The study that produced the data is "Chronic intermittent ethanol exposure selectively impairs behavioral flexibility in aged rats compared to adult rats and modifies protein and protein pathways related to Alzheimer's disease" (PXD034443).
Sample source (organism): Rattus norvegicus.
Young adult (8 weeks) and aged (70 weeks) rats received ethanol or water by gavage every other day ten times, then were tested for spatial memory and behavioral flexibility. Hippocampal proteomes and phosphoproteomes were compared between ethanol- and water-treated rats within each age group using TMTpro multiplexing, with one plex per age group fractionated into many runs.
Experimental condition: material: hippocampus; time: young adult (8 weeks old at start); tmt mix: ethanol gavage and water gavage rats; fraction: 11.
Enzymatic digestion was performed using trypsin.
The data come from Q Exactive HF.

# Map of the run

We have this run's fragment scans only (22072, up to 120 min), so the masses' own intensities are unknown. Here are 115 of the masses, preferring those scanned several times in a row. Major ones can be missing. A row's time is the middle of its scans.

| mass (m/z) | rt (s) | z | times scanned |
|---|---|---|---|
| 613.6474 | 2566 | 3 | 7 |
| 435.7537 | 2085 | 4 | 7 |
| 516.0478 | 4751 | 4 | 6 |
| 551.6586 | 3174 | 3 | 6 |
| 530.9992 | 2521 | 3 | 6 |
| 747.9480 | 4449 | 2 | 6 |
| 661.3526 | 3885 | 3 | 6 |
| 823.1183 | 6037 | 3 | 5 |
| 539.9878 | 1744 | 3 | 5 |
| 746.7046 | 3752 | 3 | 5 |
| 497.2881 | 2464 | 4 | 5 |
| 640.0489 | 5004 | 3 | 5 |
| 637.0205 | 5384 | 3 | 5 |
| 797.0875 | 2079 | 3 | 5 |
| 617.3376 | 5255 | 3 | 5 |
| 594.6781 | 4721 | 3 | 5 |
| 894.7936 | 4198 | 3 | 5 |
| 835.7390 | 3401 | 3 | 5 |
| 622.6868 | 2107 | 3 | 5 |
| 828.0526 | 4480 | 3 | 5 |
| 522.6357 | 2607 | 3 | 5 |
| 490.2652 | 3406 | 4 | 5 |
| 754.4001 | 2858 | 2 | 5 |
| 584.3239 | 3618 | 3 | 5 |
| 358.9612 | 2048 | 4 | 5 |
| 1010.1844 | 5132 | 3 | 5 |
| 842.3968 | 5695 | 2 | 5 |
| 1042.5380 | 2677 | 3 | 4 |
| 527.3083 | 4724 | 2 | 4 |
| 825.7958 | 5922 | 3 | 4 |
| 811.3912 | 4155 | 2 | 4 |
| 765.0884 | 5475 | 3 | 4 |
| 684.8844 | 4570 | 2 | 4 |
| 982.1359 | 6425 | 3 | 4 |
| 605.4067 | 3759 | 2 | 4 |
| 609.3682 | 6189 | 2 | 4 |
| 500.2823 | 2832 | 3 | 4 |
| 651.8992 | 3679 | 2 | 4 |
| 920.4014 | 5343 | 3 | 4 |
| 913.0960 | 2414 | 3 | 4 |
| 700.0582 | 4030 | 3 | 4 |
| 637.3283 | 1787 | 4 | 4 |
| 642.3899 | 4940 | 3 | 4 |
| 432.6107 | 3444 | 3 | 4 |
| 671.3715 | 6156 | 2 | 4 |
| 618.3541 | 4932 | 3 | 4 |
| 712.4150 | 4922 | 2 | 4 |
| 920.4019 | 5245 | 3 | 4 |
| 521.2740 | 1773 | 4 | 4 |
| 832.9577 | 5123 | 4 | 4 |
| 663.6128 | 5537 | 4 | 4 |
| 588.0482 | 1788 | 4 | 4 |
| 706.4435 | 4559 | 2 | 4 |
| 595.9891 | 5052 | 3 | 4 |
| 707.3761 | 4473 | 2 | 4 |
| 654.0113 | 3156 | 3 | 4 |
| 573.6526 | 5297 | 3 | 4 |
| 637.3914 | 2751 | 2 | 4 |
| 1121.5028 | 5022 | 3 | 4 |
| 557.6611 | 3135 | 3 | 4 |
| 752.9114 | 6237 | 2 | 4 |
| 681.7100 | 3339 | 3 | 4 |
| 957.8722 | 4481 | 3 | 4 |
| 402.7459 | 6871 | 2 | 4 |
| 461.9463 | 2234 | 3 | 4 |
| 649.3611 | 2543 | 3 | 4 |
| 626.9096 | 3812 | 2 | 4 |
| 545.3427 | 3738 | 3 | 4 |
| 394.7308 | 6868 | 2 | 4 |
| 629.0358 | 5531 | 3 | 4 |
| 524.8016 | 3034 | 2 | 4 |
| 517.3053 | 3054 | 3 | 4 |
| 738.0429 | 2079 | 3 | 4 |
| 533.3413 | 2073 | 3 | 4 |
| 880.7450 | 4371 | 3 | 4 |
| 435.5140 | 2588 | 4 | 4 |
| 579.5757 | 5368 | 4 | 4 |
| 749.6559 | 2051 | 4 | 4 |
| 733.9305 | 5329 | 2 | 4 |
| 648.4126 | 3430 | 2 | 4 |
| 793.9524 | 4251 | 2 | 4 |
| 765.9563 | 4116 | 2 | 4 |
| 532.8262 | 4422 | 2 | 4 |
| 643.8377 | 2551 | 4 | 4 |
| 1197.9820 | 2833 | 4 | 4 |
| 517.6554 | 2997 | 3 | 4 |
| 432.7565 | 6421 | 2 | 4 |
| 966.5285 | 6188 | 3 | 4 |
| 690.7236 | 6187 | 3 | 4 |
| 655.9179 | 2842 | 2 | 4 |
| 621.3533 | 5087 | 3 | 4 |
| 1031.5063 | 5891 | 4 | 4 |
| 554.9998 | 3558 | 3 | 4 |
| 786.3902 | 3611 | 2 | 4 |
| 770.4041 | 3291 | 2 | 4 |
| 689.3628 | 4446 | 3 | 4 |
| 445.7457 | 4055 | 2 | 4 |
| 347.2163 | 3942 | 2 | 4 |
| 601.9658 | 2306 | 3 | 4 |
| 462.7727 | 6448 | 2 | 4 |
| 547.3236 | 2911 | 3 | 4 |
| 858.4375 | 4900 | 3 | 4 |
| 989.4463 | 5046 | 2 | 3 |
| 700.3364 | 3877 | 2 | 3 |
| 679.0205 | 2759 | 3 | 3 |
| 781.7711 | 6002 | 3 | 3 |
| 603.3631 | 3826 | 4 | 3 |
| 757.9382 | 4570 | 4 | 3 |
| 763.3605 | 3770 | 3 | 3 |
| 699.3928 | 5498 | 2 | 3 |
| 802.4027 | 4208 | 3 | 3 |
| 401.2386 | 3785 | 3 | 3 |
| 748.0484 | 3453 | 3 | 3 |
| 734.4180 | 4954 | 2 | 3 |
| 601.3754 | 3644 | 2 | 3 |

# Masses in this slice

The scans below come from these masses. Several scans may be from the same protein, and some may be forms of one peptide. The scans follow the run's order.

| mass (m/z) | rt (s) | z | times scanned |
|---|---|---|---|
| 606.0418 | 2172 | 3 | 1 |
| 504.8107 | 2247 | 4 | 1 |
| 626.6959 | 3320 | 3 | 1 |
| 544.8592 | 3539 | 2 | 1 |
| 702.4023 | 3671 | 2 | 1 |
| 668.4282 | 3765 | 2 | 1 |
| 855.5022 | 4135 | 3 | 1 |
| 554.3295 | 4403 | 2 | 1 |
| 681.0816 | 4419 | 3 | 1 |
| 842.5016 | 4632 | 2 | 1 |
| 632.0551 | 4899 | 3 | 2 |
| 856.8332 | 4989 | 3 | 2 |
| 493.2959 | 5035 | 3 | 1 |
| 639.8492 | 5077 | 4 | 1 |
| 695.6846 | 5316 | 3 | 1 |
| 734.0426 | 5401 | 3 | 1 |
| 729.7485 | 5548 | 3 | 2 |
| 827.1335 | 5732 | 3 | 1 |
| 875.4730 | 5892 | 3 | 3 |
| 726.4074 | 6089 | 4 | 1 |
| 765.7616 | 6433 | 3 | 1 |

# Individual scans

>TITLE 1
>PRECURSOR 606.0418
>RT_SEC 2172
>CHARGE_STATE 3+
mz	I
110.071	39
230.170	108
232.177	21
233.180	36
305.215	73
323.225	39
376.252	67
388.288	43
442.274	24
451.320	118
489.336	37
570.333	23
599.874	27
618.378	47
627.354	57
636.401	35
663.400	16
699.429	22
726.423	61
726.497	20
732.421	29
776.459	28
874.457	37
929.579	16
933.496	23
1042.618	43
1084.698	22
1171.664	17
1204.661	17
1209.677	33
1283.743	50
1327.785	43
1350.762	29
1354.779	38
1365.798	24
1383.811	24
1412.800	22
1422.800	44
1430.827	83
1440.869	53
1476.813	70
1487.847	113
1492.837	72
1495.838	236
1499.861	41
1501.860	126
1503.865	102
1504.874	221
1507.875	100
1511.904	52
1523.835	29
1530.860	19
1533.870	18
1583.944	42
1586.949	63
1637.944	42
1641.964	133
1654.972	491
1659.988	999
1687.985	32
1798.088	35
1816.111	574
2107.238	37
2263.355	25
Ranking:
- [+304.2071]-ALENSNK[+304.2071]K[+304.2071] (high, 90%)
From: Coiled coil domain containing 88A (Ccdc88a, A0ABK0LW68)
Peak annotations:
intact tag 305.22
b1 376.25
y1 451.32
b2 489.34
y5^2 599.87
b3 618.38
b4 732.42
b6 933.50
y4 1084.70
y6 1327.79
b7 1365.80
y7 1440.87
parent 1816.11

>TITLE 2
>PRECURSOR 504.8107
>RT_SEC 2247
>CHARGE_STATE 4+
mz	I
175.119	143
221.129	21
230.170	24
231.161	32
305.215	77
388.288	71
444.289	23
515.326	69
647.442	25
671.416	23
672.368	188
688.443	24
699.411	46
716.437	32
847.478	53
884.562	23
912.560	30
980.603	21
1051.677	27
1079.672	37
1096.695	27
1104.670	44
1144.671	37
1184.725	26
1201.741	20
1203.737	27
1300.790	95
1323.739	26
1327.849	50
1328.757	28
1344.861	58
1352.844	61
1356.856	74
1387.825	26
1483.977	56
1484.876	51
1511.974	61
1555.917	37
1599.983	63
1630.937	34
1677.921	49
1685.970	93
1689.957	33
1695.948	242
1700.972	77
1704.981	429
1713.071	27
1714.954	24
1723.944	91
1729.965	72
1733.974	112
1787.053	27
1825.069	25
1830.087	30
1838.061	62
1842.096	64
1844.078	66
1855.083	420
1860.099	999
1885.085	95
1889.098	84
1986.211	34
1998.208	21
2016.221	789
Ranking:
- [+304.2071]-RAPSPVK[+304.2071]PASLER (very high, 99%)
From: SH3 and multiple ankyrin repeat domains protein 3 (Shank3, Q9JLU4)
Peak annotations:
y1 175.12
b1^2 231.16
intact tag 305.22
b2-NH3 515.33
y6 672.37
a4 688.44
b4-NH3 699.41
b4 716.44
a6 884.56
b6 912.56
y7 1104.67
y8 1203.74
y9 1300.79
b7 1344.86
y10 1387.83
y11 1484.88
y12 1555.92
b10 1599.98
b11 1713.07
b12-NH3 1825.07
b12 1842.10
parent 2016.22

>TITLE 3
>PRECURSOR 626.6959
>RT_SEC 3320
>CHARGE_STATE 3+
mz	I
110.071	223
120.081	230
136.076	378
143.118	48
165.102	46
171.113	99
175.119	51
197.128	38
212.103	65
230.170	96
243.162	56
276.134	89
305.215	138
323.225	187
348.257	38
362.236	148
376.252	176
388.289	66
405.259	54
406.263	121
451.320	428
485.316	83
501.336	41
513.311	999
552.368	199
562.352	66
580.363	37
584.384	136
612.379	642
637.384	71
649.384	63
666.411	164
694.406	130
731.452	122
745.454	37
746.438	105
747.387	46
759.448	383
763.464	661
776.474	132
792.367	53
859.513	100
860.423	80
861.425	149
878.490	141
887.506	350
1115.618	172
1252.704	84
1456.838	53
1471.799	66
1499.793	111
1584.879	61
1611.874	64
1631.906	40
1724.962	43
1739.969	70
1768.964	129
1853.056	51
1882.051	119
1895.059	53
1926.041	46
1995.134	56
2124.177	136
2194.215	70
Ranking:
- [+304.2071]-AHVFQIDPNTK[+304.2071] (very high, 99%)
From: Homer protein homolog 1 (Homer1, Q9Z214)
Peak annotations:
imm. H 110.07
imm. F 120.08
int(PN) 212.10
int(FQ) 276.13
intact tag 305.22
a1 348.26
b1 376.25
y1 451.32
a2 485.32
b2 513.31
y2 552.37
a3 584.38
b3 612.38
y3-NH3 649.38
y3 666.41
a4 731.45
y4-H2O 745.45
y4-NH3 746.44
b4 759.45
y4 763.46
a5 859.51
y5 878.49
b5 887.51
b7 1115.62

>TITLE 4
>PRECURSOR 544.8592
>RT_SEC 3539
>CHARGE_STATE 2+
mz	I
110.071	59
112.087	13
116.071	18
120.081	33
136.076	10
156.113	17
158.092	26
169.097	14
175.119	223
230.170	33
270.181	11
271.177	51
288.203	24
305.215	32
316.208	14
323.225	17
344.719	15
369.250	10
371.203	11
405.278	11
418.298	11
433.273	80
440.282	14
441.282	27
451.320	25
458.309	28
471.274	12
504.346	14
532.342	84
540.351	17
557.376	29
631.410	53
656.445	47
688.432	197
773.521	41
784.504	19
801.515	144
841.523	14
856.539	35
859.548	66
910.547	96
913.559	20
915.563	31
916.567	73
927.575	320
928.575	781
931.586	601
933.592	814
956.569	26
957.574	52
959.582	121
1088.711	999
Ranking:
- [+304.2071]-QVVGLIR (very high, 99%)
From: SH3 and multiple ankyrin repeat domains protein 3 (Shank3, Q9JLU4)
Peak annotations:
imm. R-NH3 112.09
y1-NH3 158.09
y1 175.12
y2-NH3 271.18
y2 288.20
intact tag 305.22
a1 405.28
b1 433.27
y4-NH3 441.28
y4 458.31
a2 504.35
b2 532.34
y5-NH3 540.35
y5 557.38
b3 631.41
y6 656.45
b4 688.43
a5 773.52
b5 801.52
parent 1088.71

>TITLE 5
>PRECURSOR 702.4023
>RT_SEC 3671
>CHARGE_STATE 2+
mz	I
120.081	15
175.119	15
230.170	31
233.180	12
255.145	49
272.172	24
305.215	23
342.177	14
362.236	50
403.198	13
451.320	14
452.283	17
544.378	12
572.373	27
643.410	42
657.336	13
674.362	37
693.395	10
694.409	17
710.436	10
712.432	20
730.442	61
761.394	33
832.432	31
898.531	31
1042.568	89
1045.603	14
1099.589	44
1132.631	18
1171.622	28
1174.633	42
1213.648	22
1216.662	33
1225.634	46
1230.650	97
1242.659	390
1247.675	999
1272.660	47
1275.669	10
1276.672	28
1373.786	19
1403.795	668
Ranking:
- [+304.2071]-GPLASPAFSPR (very high, 99%)
From: SH3 and multiple ankyrin repeat domains protein 3 (Shank3, Q9JLU4)
Peak annotations:
imm. F 120.08
y1 175.12
y2-NH3 255.15
y2 272.17
intact tag 305.22
y3-NH3 342.18
b1 362.24
a3 544.38
b3 572.37
b4 643.41
y6-NH3 657.34
y6 674.36
parent-H2O^2 693.40
b5-H2O 712.43
b5 730.44
y7 761.39
y8 832.43
b7 898.53
y10 1042.57
b8 1045.60
b9 1132.63
parent 1403.80

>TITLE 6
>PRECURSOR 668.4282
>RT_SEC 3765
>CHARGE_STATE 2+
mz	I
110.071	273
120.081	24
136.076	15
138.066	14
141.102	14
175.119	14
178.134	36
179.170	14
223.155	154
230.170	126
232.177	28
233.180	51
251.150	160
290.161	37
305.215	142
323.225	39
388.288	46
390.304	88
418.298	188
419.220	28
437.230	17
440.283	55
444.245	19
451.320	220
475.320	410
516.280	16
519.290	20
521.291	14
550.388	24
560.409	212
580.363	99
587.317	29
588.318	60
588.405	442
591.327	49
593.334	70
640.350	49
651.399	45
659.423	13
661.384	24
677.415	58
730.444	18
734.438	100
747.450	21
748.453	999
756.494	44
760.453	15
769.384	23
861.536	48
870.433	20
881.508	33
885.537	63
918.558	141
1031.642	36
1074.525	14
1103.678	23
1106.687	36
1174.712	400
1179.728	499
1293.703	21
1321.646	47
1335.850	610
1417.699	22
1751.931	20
Ranking:
- [+304.2071]-LGIPAEK[+304.2071] (very high, 99%)
From: 3-ketoacyl-CoA thiolase A, peroxisomal (Acaa1a, P21775) (or a close relative)
Peak annotations:
intact tag 305.22
a1 390.30
b1 418.30
y1 451.32
b2 475.32
a3 560.41
y2 580.36
b3 588.41
y3 651.40
parent-H2O^2 659.42
y4-H2O 730.44
y4 748.45
b5 756.49
y5 861.54
b6 885.54
y6 918.56
parent 1335.85

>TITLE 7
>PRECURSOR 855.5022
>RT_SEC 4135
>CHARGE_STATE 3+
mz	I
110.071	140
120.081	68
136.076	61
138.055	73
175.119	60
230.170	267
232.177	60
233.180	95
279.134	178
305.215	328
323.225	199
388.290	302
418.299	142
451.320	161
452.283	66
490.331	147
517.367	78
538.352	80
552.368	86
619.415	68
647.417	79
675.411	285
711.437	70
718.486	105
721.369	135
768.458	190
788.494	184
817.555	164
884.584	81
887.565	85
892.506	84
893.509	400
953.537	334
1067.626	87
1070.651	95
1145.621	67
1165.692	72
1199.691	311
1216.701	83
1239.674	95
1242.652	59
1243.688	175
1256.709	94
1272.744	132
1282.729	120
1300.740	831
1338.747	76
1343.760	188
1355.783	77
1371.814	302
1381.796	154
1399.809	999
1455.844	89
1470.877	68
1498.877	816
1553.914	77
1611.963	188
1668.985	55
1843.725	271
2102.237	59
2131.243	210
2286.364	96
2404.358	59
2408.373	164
Ranking:
- [+304.2071]-FK[+304.2071]GEETVVIGQGK[+304.2071]PY (very high, 99%)
From: Kinesin heavy chain isoform 5C (Kif5c, P56536)
Peak annotations:
imm. F 120.08
imm. Y 136.08
y2 279.13
intact tag 305.22
b1 452.28
int(K[+304.2071]G) 490.33
int(GQGK[+304.2071]) 675.41
y3 711.44
y4 768.46
b2 884.58
y6 953.54
b4 1070.65
y8 1165.69
b5 1199.69
a6 1272.74
b6-H2O 1282.73
b6 1300.74
a7 1371.81
b7-H2O 1381.80
b7 1399.81
a8 1470.88
b8 1498.88
b9 1611.96
b10 1668.99
b13 2286.36

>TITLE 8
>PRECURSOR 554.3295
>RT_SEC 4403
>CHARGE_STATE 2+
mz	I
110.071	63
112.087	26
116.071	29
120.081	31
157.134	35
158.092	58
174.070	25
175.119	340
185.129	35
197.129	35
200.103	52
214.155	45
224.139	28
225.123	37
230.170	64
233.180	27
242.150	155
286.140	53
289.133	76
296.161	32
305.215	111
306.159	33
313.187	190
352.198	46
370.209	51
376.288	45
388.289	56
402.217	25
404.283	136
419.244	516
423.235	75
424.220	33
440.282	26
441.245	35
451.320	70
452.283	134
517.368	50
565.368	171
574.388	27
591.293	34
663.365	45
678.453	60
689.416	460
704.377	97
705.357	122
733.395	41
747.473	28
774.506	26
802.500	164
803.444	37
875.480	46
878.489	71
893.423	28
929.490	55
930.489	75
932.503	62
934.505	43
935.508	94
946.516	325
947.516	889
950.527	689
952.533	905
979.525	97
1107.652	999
Ranking:
- [+304.2071]-VLGDLMR (very high, 99%)
From: Nuclear pore complex protein Nup85 (Nup85, Q4QQS8)
Peak annotations:
imm. R-NH3 112.09
y1-NH3 158.09
y1 175.12
int(LGD) 286.14
y2-NH3 289.13
intact tag 305.22
y2 306.16
a1 376.29
y3-NH3 402.22
b1 404.28
y3 419.24
b2 517.37
b3 574.39
y5 591.29
b4 689.42
y6 704.38
a5 774.51
b5 802.50
parent 1107.65

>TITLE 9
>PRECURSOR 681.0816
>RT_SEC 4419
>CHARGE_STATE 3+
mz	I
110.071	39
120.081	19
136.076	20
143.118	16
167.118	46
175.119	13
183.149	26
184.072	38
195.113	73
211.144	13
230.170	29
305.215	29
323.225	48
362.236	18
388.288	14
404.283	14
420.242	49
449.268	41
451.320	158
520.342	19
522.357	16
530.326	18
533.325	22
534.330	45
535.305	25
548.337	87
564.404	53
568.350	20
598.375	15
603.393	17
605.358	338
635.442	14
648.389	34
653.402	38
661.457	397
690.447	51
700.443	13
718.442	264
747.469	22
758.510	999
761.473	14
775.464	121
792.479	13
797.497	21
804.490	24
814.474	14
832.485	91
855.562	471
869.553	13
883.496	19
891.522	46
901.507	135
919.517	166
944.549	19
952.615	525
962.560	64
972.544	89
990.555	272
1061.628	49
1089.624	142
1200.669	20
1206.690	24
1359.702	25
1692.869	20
Ranking:
- [+304.2071]-GSVGIGGSAVPPPPIK[+304.2071] (very high, 99%)
From: YTH domain-containing family protein (Ythdf3, A6IH99)
Peak annotations:
int(PP-CO) 167.12
int(PI-CO) 183.15
int(PP) 195.11
int(PI) 211.14
intact tag 305.22
b1 362.24
b2 449.27
y1 451.32
a3 520.34
b3-H2O 530.33
b3 548.34
y2 564.40
b4 605.36
y11-H2O^2 653.40
y3 661.46
a5 690.45
b5 718.44
a6 747.47
y4 758.51
b6 775.46
a7 804.49
b7-H2O 814.47
b7 832.49
y5 855.56
a8 891.52
b8-H2O 901.51
b8 919.52
y6 952.62
a9 962.56
b9-H2O 972.54
b9 990.56
a10 1061.63
b10 1089.62

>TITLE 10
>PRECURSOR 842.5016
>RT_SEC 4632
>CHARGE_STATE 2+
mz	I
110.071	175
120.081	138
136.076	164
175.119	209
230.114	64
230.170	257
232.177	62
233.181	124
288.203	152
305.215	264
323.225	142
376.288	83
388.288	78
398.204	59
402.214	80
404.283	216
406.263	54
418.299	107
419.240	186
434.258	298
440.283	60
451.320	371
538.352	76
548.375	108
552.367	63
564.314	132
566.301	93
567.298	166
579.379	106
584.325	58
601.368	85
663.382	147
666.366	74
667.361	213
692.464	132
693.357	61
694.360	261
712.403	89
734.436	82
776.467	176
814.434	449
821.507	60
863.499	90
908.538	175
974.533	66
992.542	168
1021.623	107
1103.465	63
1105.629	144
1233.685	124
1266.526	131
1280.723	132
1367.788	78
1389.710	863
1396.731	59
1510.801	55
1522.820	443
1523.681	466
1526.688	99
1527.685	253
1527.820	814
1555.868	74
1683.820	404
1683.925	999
Ranking:
- [+304.2071]-VC[+57.0215]VLSELQK[+304.2071] (very high, 99%)
From: Phosphatidylinositol-3,4,5-trisphosphate-dependent Rac exchange factor 2 (Prex2, A0ABK0L6V7)
Peak annotations:
intact tag 305.22
a1 376.29
b1 404.28
y1 451.32
b2 564.31
y2 579.38
b3 663.38
y3 692.46
b4 776.47
y4 821.51
b5 863.50
y5 908.54
b6-H2O 974.53
b6 992.54
y6 1021.62
b7 1105.63
b8 1233.69
y8 1280.72

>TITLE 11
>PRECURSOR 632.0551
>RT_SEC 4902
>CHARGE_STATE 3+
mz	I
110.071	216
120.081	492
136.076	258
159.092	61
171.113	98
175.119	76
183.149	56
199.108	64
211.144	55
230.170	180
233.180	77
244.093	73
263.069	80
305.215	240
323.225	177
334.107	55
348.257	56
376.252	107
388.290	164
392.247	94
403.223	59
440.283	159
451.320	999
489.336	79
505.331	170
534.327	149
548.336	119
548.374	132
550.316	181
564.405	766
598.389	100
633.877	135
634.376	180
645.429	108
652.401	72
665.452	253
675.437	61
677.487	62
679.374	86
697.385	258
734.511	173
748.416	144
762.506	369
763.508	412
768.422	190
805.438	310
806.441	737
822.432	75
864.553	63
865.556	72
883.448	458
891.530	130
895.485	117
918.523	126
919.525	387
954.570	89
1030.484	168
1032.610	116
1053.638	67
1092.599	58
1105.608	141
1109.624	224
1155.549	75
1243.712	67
Ranking:
- [+304.2071]-SIENGLLTPTLK[+304.2071] (very high, 99%)
From: Long-chain-fatty-acid--CoA ligase 5 (Acsl5, O88813)
Peak annotations:
intact tag 305.22
b1 392.25
y1 451.32
b2 505.33
y2 564.41
b3 634.38
y3 665.45
b4 748.42
y4 762.51
b5 805.44
b6 918.52

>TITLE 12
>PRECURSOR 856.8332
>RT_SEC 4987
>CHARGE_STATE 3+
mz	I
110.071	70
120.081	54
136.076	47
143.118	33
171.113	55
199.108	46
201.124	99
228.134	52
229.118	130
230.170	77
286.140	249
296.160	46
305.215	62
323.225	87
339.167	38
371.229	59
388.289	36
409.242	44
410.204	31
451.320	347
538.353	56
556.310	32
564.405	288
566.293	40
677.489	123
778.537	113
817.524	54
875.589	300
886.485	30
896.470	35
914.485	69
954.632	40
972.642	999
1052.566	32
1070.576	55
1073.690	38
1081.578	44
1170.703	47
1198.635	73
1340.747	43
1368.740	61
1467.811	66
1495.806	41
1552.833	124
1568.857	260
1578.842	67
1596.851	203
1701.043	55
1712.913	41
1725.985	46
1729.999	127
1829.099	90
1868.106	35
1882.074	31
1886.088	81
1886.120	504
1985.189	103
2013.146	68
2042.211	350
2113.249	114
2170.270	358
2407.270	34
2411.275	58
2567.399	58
Ranking:
- VEGLGAGVGGAGRPFGLTPPTILK[+304.2071] (very high, 99%)
From: SH3 and multiple ankyrin repeat domains protein 3 (Shank3, Q9JLU4)
Peak annotations:
imm. F 120.08
int(GL-CO) 143.12
int(GL) 171.11
int(TP) 199.11
a2 201.12
int(GLG) 228.13
b2 229.12
b3 286.14
int(TPP) 296.16
intact tag 305.22
int(LTPP) 409.24
y1 451.32
y2 564.41
b7-H2O 566.29
y3 677.49
y4 778.54
y5 875.59
y6-H2O 954.63
y6 972.64
y7 1073.69
b13 1081.58
a17 1467.81
b17 1495.81
a18 1568.86
b18-H2O 1578.84
b18 1596.85
y13 1701.04
y15 1829.10
y16-H2O 1868.11
y16 1886.12
y17 1985.19
y18 2042.21
y19 2113.25
y20 2170.27

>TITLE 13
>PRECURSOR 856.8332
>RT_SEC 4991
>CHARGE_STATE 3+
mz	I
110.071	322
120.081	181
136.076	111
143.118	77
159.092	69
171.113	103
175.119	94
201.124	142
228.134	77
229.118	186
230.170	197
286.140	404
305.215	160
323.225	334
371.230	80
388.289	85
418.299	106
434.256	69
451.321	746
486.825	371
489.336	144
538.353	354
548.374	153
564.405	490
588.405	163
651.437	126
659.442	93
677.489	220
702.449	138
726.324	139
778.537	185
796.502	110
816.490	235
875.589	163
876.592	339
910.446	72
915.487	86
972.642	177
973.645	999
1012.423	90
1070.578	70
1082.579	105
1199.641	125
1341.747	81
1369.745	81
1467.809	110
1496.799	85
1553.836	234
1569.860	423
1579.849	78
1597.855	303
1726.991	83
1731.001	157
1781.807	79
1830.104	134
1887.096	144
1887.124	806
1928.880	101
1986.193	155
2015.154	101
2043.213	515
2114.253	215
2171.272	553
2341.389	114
The same precursor as scan 12 and at about the same time. The peaks in common include that scan's b2, b3, y1, y2, y3, y4, y5 and y6.
Ranking:
- VEGLGAGVGGAGRPFGLTPPTILK[+304.2071] (high, 90%)
From: SH3 and multiple ankyrin repeat domains protein 3 (Shank3, Q9JLU4)
Peak annotations:
imm. F 120.08
a2 201.12
int(GLG) 228.13
b2 229.12
b3 286.14
intact tag 305.22
y1 451.32
y6^2 486.83
y2 564.41
y3 677.49
y4 778.54
y5 875.59
y6 972.64

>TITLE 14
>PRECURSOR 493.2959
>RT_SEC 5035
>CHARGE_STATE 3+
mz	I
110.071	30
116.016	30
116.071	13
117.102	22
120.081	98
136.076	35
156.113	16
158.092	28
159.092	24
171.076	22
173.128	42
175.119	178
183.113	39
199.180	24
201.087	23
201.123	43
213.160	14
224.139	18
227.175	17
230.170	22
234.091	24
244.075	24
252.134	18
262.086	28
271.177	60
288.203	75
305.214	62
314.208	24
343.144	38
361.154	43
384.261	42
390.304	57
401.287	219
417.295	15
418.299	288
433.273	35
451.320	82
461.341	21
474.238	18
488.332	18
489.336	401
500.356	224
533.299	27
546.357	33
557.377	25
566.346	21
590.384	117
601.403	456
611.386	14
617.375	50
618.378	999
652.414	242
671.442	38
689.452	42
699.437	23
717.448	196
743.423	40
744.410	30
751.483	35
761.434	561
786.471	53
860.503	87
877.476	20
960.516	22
Ranking:
- [+304.2071]-LAEVC[+57.0215]TVLLR (very high, 99%)
From: Bcl-2-related ovarian killer protein (Bok, Q792S6)
Peak annotations:
y1-NH3 158.09
int(TV-CO) 173.13
y1 175.12
int(TV-H2O) 183.11
int(LL-CO) 199.18
int(AE) 201.09
int(TV) 201.12
int(VL) 213.16
int(LL) 227.18
int(C[+57.0215]T-CO) 234.09
int(C[+57.0215]T-H2O) 244.08
int(C[+57.0215]T) 262.09
y2-NH3 271.18
y2 288.20
intact tag 305.21
int(TVL) 314.21
int(VC[+57.0215]T-H2O) 343.14
int(VC[+57.0215]T) 361.15
y3-NH3 384.26
a1 390.30
y3 401.29
b1 418.30
a2 461.34
int(C[+57.0215]TVL) 474.24
b2 489.34
y4 500.36
a3 590.38
y5 601.40
b3 618.38
a4 689.45
b4-H2O 699.44
b4 717.45
y6-H2O 743.42
y6-NH3 744.41
y6 761.43
y7 860.50
b5 877.48
b6-H2O 960.52

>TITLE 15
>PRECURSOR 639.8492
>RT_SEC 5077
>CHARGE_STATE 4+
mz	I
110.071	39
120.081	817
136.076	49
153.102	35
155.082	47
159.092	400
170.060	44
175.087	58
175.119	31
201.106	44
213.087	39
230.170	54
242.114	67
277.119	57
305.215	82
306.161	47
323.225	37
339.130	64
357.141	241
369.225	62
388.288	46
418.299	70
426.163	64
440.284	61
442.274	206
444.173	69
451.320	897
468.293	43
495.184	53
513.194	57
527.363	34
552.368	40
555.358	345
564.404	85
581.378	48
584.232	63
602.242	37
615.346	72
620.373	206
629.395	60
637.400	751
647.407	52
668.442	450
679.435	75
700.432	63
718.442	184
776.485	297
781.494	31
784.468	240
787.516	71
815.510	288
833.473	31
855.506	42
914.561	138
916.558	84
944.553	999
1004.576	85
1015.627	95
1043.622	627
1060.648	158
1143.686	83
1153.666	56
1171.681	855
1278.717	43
Ranking:
- [+304.2071]-HLLFEVQPGSDSSAFWK[+304.2071] (very high, 99%)
From: RING finger protein 141 (Rnf141, Q6IV57)
Peak annotations:
imm. H 110.07
imm. F 120.08
int(PG) 155.08
imm. W 159.09
int(PGS) 242.11
int(FE) 277.12
intact tag 305.22
int(PGSD) 357.14
b1 442.27
int(PGSDS) 444.17
y1 451.32
a2 527.36
b2 555.36
y2-NH3 620.37
y2 637.40
b3 668.44
y3 784.47
a4 787.52
b4 815.51
y4 855.51
a5 916.56
b5 944.55
a6 1015.63
b6 1043.62
a7 1143.69
b7-H2O 1153.67
b7 1171.68
Further peaks fit a co-eluting peptide: [+304.2071]-LQTAPVPMPDLK[+304.2071] [z=3] - y2 564.40, b3 647.41, y3 679.44, b4 718.44, y4 776.49, b6 914.56, y6 1004.58

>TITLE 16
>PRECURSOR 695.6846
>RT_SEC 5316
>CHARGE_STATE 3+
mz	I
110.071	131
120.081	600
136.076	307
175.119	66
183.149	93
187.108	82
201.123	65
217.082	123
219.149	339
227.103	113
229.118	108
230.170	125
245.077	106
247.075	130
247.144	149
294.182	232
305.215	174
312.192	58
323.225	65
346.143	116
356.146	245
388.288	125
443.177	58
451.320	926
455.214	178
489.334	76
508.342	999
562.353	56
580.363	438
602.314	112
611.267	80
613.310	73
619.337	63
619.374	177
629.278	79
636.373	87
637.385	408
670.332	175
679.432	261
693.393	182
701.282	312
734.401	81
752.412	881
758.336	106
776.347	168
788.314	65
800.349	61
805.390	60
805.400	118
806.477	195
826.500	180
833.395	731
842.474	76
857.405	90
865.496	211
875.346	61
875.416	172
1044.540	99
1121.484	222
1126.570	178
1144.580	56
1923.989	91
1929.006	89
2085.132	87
Ranking:
- FVSSPEEVMDVIDEGK[+304.2071] (very high, 99%)
From: Kinesin heavy chain isoform 5C (Kif5c, P56536)
Peak annotations:
imm. F 120.08
int(VS) 187.11
int(EV-CO) 201.12
int(DE-CO) 217.08
a2 219.15
int(PE) 227.10
int(EV) 229.12
int(DE) 245.08
int(MD) 247.08
b2 247.14
intact tag 305.22
int(VMD) 346.14
int(PEE) 356.15
int(SPEE) 443.18
y1 451.32
int(PEEV) 455.21
y2 508.34
y3-H2O 619.37
y3 637.39
int(PEEVMD) 701.28
y4-H2O 734.40
y4 752.41
b7-H2O 758.34
b7 776.35
b8-H2O 857.41
y5 865.50
b8 875.42
b10 1121.48

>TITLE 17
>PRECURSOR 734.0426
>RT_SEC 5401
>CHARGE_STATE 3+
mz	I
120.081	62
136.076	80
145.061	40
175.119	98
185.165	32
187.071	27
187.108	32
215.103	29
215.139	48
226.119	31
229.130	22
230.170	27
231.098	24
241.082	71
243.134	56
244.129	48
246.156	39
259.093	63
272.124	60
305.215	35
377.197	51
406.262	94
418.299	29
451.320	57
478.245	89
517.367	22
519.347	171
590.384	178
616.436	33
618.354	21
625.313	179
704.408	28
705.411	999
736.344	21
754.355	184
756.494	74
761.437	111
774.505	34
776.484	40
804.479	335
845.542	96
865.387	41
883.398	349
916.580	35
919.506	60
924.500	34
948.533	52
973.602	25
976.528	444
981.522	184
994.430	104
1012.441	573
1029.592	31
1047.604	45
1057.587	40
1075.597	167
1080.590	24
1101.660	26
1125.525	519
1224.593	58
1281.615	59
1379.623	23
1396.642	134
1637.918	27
Ranking:
- [+304.2071]-TLADVN[+0.9840]GVIEEEFTMAR (very high, 99%)
From: Kinesin heavy chain isoform 5C (Kif5c, P56536)
Peak annotations:
imm. F 120.08
y1 175.12
int(AD) 187.07
int(DV-CO) 187.11
int(DV) 215.10
int(IE-CO) 215.14
y2-NH3 229.13
int(EE-CO) 231.10
int(EE-H2O) 241.08
int(IE) 243.13
y2 246.16
int(EE) 259.09
int(VN[+0.9840]G) 272.12
intact tag 305.22
y3 377.20
b1 406.26
y4 478.25
b2 519.35
b3 590.38
y5 625.31
b4 705.41
y6-H2O 736.34
y6 754.36
a5 776.48
b5 804.48
y7-H2O 865.39
y7 883.40
b6 919.51
a7 948.53
b7 976.53
y8-H2O 994.43
y8 1012.44
a8 1047.60
b8-H2O 1057.59
b8 1075.60
y9 1125.53
y10 1224.59
y11 1281.62
y12-NH3 1379.62
y12 1396.64

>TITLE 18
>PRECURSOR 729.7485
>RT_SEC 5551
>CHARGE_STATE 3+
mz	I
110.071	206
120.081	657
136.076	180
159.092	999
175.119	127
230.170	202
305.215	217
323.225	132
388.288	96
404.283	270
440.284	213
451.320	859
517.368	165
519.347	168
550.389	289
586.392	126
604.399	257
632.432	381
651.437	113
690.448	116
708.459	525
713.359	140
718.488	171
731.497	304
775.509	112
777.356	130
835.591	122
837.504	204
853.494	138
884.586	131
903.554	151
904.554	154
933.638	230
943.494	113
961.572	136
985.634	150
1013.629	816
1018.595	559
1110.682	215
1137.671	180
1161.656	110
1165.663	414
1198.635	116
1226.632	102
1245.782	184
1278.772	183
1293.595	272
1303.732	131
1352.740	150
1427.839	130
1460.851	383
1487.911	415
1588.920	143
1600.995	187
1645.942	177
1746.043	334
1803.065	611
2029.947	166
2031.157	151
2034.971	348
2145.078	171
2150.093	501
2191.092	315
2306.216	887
Ranking:
- [+304.2071]-VLSIGEGGFWEGTVK[+304.2071] (very high, 99%)
From: SH3 and multiple ankyrin repeat domains protein 3 (Shank3, Q9JLU4)
Peak annotations:
imm. F 120.08
imm. W 159.09
intact tag 305.22
b1 404.28
y1 451.32
b2 517.37
y2 550.39
b3-H2O 586.39
b3 604.40
y3 651.44
y4-H2O 690.45
y4 708.46
y5 837.50
b6 903.55
b6+i 904.55

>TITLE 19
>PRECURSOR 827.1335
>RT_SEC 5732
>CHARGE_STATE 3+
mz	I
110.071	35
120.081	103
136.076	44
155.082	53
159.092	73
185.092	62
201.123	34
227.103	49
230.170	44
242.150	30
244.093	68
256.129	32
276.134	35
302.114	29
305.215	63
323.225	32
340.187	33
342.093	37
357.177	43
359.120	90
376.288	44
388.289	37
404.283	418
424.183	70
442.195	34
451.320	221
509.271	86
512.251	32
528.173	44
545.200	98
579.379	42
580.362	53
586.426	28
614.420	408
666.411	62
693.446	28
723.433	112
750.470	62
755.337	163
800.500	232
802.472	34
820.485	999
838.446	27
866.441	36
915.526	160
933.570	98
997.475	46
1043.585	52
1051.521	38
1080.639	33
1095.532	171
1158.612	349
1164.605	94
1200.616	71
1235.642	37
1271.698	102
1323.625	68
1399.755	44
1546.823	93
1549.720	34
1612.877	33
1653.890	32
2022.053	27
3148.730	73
Ranking:
- [+304.2071]-VPIWDQDIQFLPGSQK[+304.2071] (very high, 99%)
From: Testis expressed 54 (Wdr74, B0BNI2)
Peak annotations:
imm. F 120.08
int(PG) 155.08
imm. W 159.09
int(IQ) 242.15
int(DQ) 244.09
int(QF) 276.13
int(WD) 302.11
intact tag 305.22
int(QDI) 357.18
int(DQD) 359.12
a1 376.29
b1 404.28
y1 451.32
int(PIWD) 512.25
int(WDQD) 545.20
y2 579.38
a3 586.43
b3 614.42
y3 666.41
y4 723.43
int(PIWDQD) 755.34
b4 800.50
y5-H2O 802.47
y5 820.49
b5 915.53
y6 933.57
b6 1043.59
y7 1080.64
b7 1158.61
b8 1271.70
b9 1399.76
b10 1546.82

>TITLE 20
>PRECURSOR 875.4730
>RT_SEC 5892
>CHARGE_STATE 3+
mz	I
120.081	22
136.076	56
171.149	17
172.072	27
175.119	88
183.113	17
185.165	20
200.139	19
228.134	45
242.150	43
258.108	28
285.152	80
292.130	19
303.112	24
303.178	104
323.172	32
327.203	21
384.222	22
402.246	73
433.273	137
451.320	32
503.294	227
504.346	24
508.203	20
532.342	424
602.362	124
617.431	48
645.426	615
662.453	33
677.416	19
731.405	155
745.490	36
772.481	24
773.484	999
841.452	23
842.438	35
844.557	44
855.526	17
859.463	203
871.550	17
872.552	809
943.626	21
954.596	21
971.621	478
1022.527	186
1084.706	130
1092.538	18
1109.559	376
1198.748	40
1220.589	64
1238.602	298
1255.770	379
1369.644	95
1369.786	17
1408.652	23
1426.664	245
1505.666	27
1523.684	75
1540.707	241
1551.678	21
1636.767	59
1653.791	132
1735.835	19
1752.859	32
Ranking:
- [+304.2071]-QVIQVVLNGMESYQEVTVQR (very high, 99%)
From: Zyg-11 related, cell cycle regulator (Zer1, A0ABK0LLN4)
Peak annotations:
imm. Y 136.08
int(NG) 172.07
y1 175.12
int(QV-CO) 200.14
int(QV) 228.13
int(IQ) 242.15
int(QE) 258.11
int(YQ) 292.13
int(NGM) 303.11
y2 303.18
int(QVV) 327.20
int(VLNG) 384.22
y3 402.25
b1 433.27
y4 503.29
a2 504.35
int(ESYQ) 508.20
b2 532.34
y5 602.36
a3 617.43
b3 645.43
y6 731.41
a4 745.49
b4 773.48
y7-H2O 841.45
y7-NH3 842.44
a5 844.56
b5-NH3 855.53
y7 859.46
b5 872.55
a6 943.63
b6-NH3 954.60
b6 971.62
y8 1022.53
b7 1084.71
y9-NH3 1092.54
y9 1109.56
b8 1198.75
y10-H2O 1220.59
y10 1238.60
b9 1255.77
y11 1369.64
b10-NH3 1369.79
y12-H2O 1408.65
y12 1426.66
y13-NH3 1523.68
y13 1540.71
y14-NH3 1636.77
y14 1653.79
y15-NH3 1735.84
y15 1752.86

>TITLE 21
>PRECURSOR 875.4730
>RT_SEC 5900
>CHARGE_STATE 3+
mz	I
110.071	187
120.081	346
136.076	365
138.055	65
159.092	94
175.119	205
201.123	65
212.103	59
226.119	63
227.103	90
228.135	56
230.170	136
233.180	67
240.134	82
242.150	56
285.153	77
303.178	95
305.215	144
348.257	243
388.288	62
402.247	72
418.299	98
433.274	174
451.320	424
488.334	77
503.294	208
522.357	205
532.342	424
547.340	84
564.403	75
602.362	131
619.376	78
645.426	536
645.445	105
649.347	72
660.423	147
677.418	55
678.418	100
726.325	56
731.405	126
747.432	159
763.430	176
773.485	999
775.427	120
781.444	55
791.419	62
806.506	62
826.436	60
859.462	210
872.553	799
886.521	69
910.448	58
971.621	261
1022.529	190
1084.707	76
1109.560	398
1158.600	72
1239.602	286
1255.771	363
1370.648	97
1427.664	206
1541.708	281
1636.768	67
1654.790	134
The same precursor as scan 20 and at about the same time. Recurring here: that scan's y2, y3, y4, y5, y6, y7, y8 and y9.
Ranking:
- [+304.2071]-QVIQVVLNGMESYQEVTVQR (very high, 99%)
From: Zyg-11 related, cell cycle regulator (Zer1, A0ABK0LLN4)
Peak annotations:
imm. Y 136.08
y1 175.12
int(VT) 201.12
int(QV) 228.14
int(IQ) 242.15
y2 303.18
intact tag 305.22
y3 402.25
b1 433.27
y4 503.29
b2 532.34
y5 602.36
b3 645.43
y6 731.41
b4 773.49
y7 859.46
b5 872.55
b6 971.62
y8 1022.53
b7 1084.71
y9 1109.56
b9 1255.77
y14-NH3 1636.77

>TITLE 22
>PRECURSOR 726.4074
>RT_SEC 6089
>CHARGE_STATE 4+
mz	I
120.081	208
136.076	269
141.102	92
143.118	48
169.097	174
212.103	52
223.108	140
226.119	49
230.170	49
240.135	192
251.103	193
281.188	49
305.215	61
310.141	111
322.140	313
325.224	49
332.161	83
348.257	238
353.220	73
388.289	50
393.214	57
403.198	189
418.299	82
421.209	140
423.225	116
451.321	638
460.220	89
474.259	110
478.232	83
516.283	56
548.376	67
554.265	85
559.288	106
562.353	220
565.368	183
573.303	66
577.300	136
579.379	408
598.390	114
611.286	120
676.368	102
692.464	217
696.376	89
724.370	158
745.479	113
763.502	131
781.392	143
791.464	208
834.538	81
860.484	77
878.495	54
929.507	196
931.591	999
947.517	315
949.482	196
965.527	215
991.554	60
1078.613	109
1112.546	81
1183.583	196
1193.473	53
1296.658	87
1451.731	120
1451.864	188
Ranking:
- SYAVVGVPPDIMGIGPAYAIPAALQK[+304.2071] (high, 90%)
From: 3-ketoacyl-CoA thiolase A, peroxisomal (Acaa1a, P21775) (or a close relative)
Peak annotations:
imm. Y 136.08
int(PA-CO) 141.10
int(PA) 169.10
a2 223.11
int(GPA) 226.12
int(PAA) 240.14
b2 251.10
intact tag 305.22
int(PPD) 310.14
b3 322.14
int(PAY) 332.16
int(VGVP) 353.22
a4 393.21
b4-H2O 403.20
b4 421.21
int(PPDI) 423.23
y1 451.32
int(PAYAI) 516.28
int(PPDIM) 554.27
b6-H2O 559.29
y2-NH3 562.35
b6 577.30
y2 579.38
int(PPDIMG) 611.29
b7 676.37
y3 692.46
y4 763.50
y5 834.54
y6 931.59

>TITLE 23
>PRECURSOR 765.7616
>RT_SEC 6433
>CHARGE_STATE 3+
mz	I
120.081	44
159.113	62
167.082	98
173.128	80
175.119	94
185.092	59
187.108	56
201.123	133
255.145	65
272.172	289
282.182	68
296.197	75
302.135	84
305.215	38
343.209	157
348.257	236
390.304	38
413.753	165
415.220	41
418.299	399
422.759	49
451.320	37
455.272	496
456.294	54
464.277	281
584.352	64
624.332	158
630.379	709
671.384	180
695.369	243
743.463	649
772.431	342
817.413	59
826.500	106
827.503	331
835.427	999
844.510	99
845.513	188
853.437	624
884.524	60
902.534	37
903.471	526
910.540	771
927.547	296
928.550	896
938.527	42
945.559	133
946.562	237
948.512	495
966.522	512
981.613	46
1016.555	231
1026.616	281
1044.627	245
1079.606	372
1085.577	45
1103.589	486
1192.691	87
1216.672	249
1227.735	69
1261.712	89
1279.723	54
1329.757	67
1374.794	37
Ranking:
- [+304.2071]-FGDAASLLLSLMTSQIAPR (very high, 99%)
From: Nuclear pore complex protein Nup85 (Nup85, Q4QQS8)
Peak annotations:
imm. F 120.08
int(SL-CO) 173.13
y1 175.12
int(SL) 201.12
y2-NH3 255.15
y2 272.17
int(IAP) 282.18
intact tag 305.22
y3 343.21
y4 456.29
y5 584.35
b3 624.33
y6 671.38
b4 695.37
y7 772.43
b6-H2O 835.43
b6 853.44
y8 903.47
a7 938.53
b7-H2O 948.51
b7 966.52
y9 1016.56
b8 1079.61
y10-H2O 1085.58
y10 1103.59
b9 1192.69
y11 1216.67
b10-H2O 1261.71
b10 1279.72
y12 1329.76
b11-H2O 1374.79

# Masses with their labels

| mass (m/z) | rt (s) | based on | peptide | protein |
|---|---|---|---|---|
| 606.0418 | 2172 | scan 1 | [+304.2071]-ALENSNK[+304.2071]K[+304.2071] | Ccdc88a |
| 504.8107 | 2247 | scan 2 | [+304.2071]-RAPSPVK[+304.2071]PASLER | Shank3 |
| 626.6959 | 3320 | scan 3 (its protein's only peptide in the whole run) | [+304.2071]-AHVFQIDPNTK[+304.2071] | Homer1 (rests on one peptide) |
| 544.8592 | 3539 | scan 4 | [+304.2071]-QVVGLIR | Shank3 |
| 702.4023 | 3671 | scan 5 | [+304.2071]-GPLASPAFSPR | Shank3 |
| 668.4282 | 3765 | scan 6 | [+304.2071]-LGIPAEK[+304.2071] | Acaa1a (or a close relative) |
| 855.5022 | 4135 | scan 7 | [+304.2071]-FK[+304.2071]GEETVVIGQGK[+304.2071]PY | Kif5c |
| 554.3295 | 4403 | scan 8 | [+304.2071]-VLGDLMR | Nup85 |
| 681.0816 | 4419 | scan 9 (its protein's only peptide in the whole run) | [+304.2071]-GSVGIGGSAVPPPPIK[+304.2071] | Ythdf3 (rests on one peptide) |
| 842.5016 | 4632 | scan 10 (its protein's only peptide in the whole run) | [+304.2071]-VC[+57.0215]VLSELQK[+304.2071] | Prex2 (rests on one peptide) |
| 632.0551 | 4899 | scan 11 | [+304.2071]-SIENGLLTPTLK[+304.2071] | Acsl5 |
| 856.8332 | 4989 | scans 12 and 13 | VEGLGAGVGGAGRPFGLTPPTILK[+304.2071] | Shank3 |
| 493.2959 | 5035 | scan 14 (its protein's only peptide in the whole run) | [+304.2071]-LAEVC[+57.0215]TVLLR | Bok (rests on one peptide) |
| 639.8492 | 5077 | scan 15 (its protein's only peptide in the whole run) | [+304.2071]-HLLFEVQPGSDSSAFWK[+304.2071] | Rnf141 (rests on one peptide) |
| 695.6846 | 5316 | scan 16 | FVSSPEEVMDVIDEGK[+304.2071] | Kif5c |
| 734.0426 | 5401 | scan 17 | [+304.2071]-TLADVN[+0.9840]GVIEEEFTMAR | Kif5c |
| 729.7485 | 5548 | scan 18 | [+304.2071]-VLSIGEGGFWEGTVK[+304.2071] | Shank3 |
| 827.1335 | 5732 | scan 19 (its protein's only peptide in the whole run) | [+304.2071]-VPIWDQDIQFLPGSQK[+304.2071] | Wdr74 (rests on one peptide) |
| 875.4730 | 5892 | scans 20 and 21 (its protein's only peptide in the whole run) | [+304.2071]-QVIQVVLNGMESYQEVTVQR | Zer1 (rests on one peptide) |
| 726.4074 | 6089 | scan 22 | SYAVVGVPPDIMGIGPAYAIPAALQK[+304.2071] | Acaa1a (or a close relative) |
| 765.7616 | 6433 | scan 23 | [+304.2071]-FGDAASLLLSLMTSQIAPR | Nup85 |

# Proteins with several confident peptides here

- Scans 2, 4, 5, 12, 13 and 18: 5 peptides of SH3 and multiple ankyrin repeat domains protein 3 (Shank3, Q9JLU4). These scans cover residues 499-513, 644-650, 1156-1166 and 1584-1620 of its 1740 residues.
- Scans 6 and 22: 2 peptides of 3-ketoacyl-CoA thiolase A, peroxisomal (Acaa1a, P21775). These scans cover residues 316-341 and 369-375 of its 434 residues. Each could also come from a close relative.
- Scans 7, 16 and 17: 3 peptides of Kinesin heavy chain isoform 5C (Kif5c, P56536). These scans cover residues 33-47, 173-188 and 571-587 of its 955 residues.
- Scans 8 and 23: 2 peptides of Nuclear pore complex protein Nup85 (Nup85, Q4QQS8). These scans cover residues 232-238 and 553-571 of its 656 residues.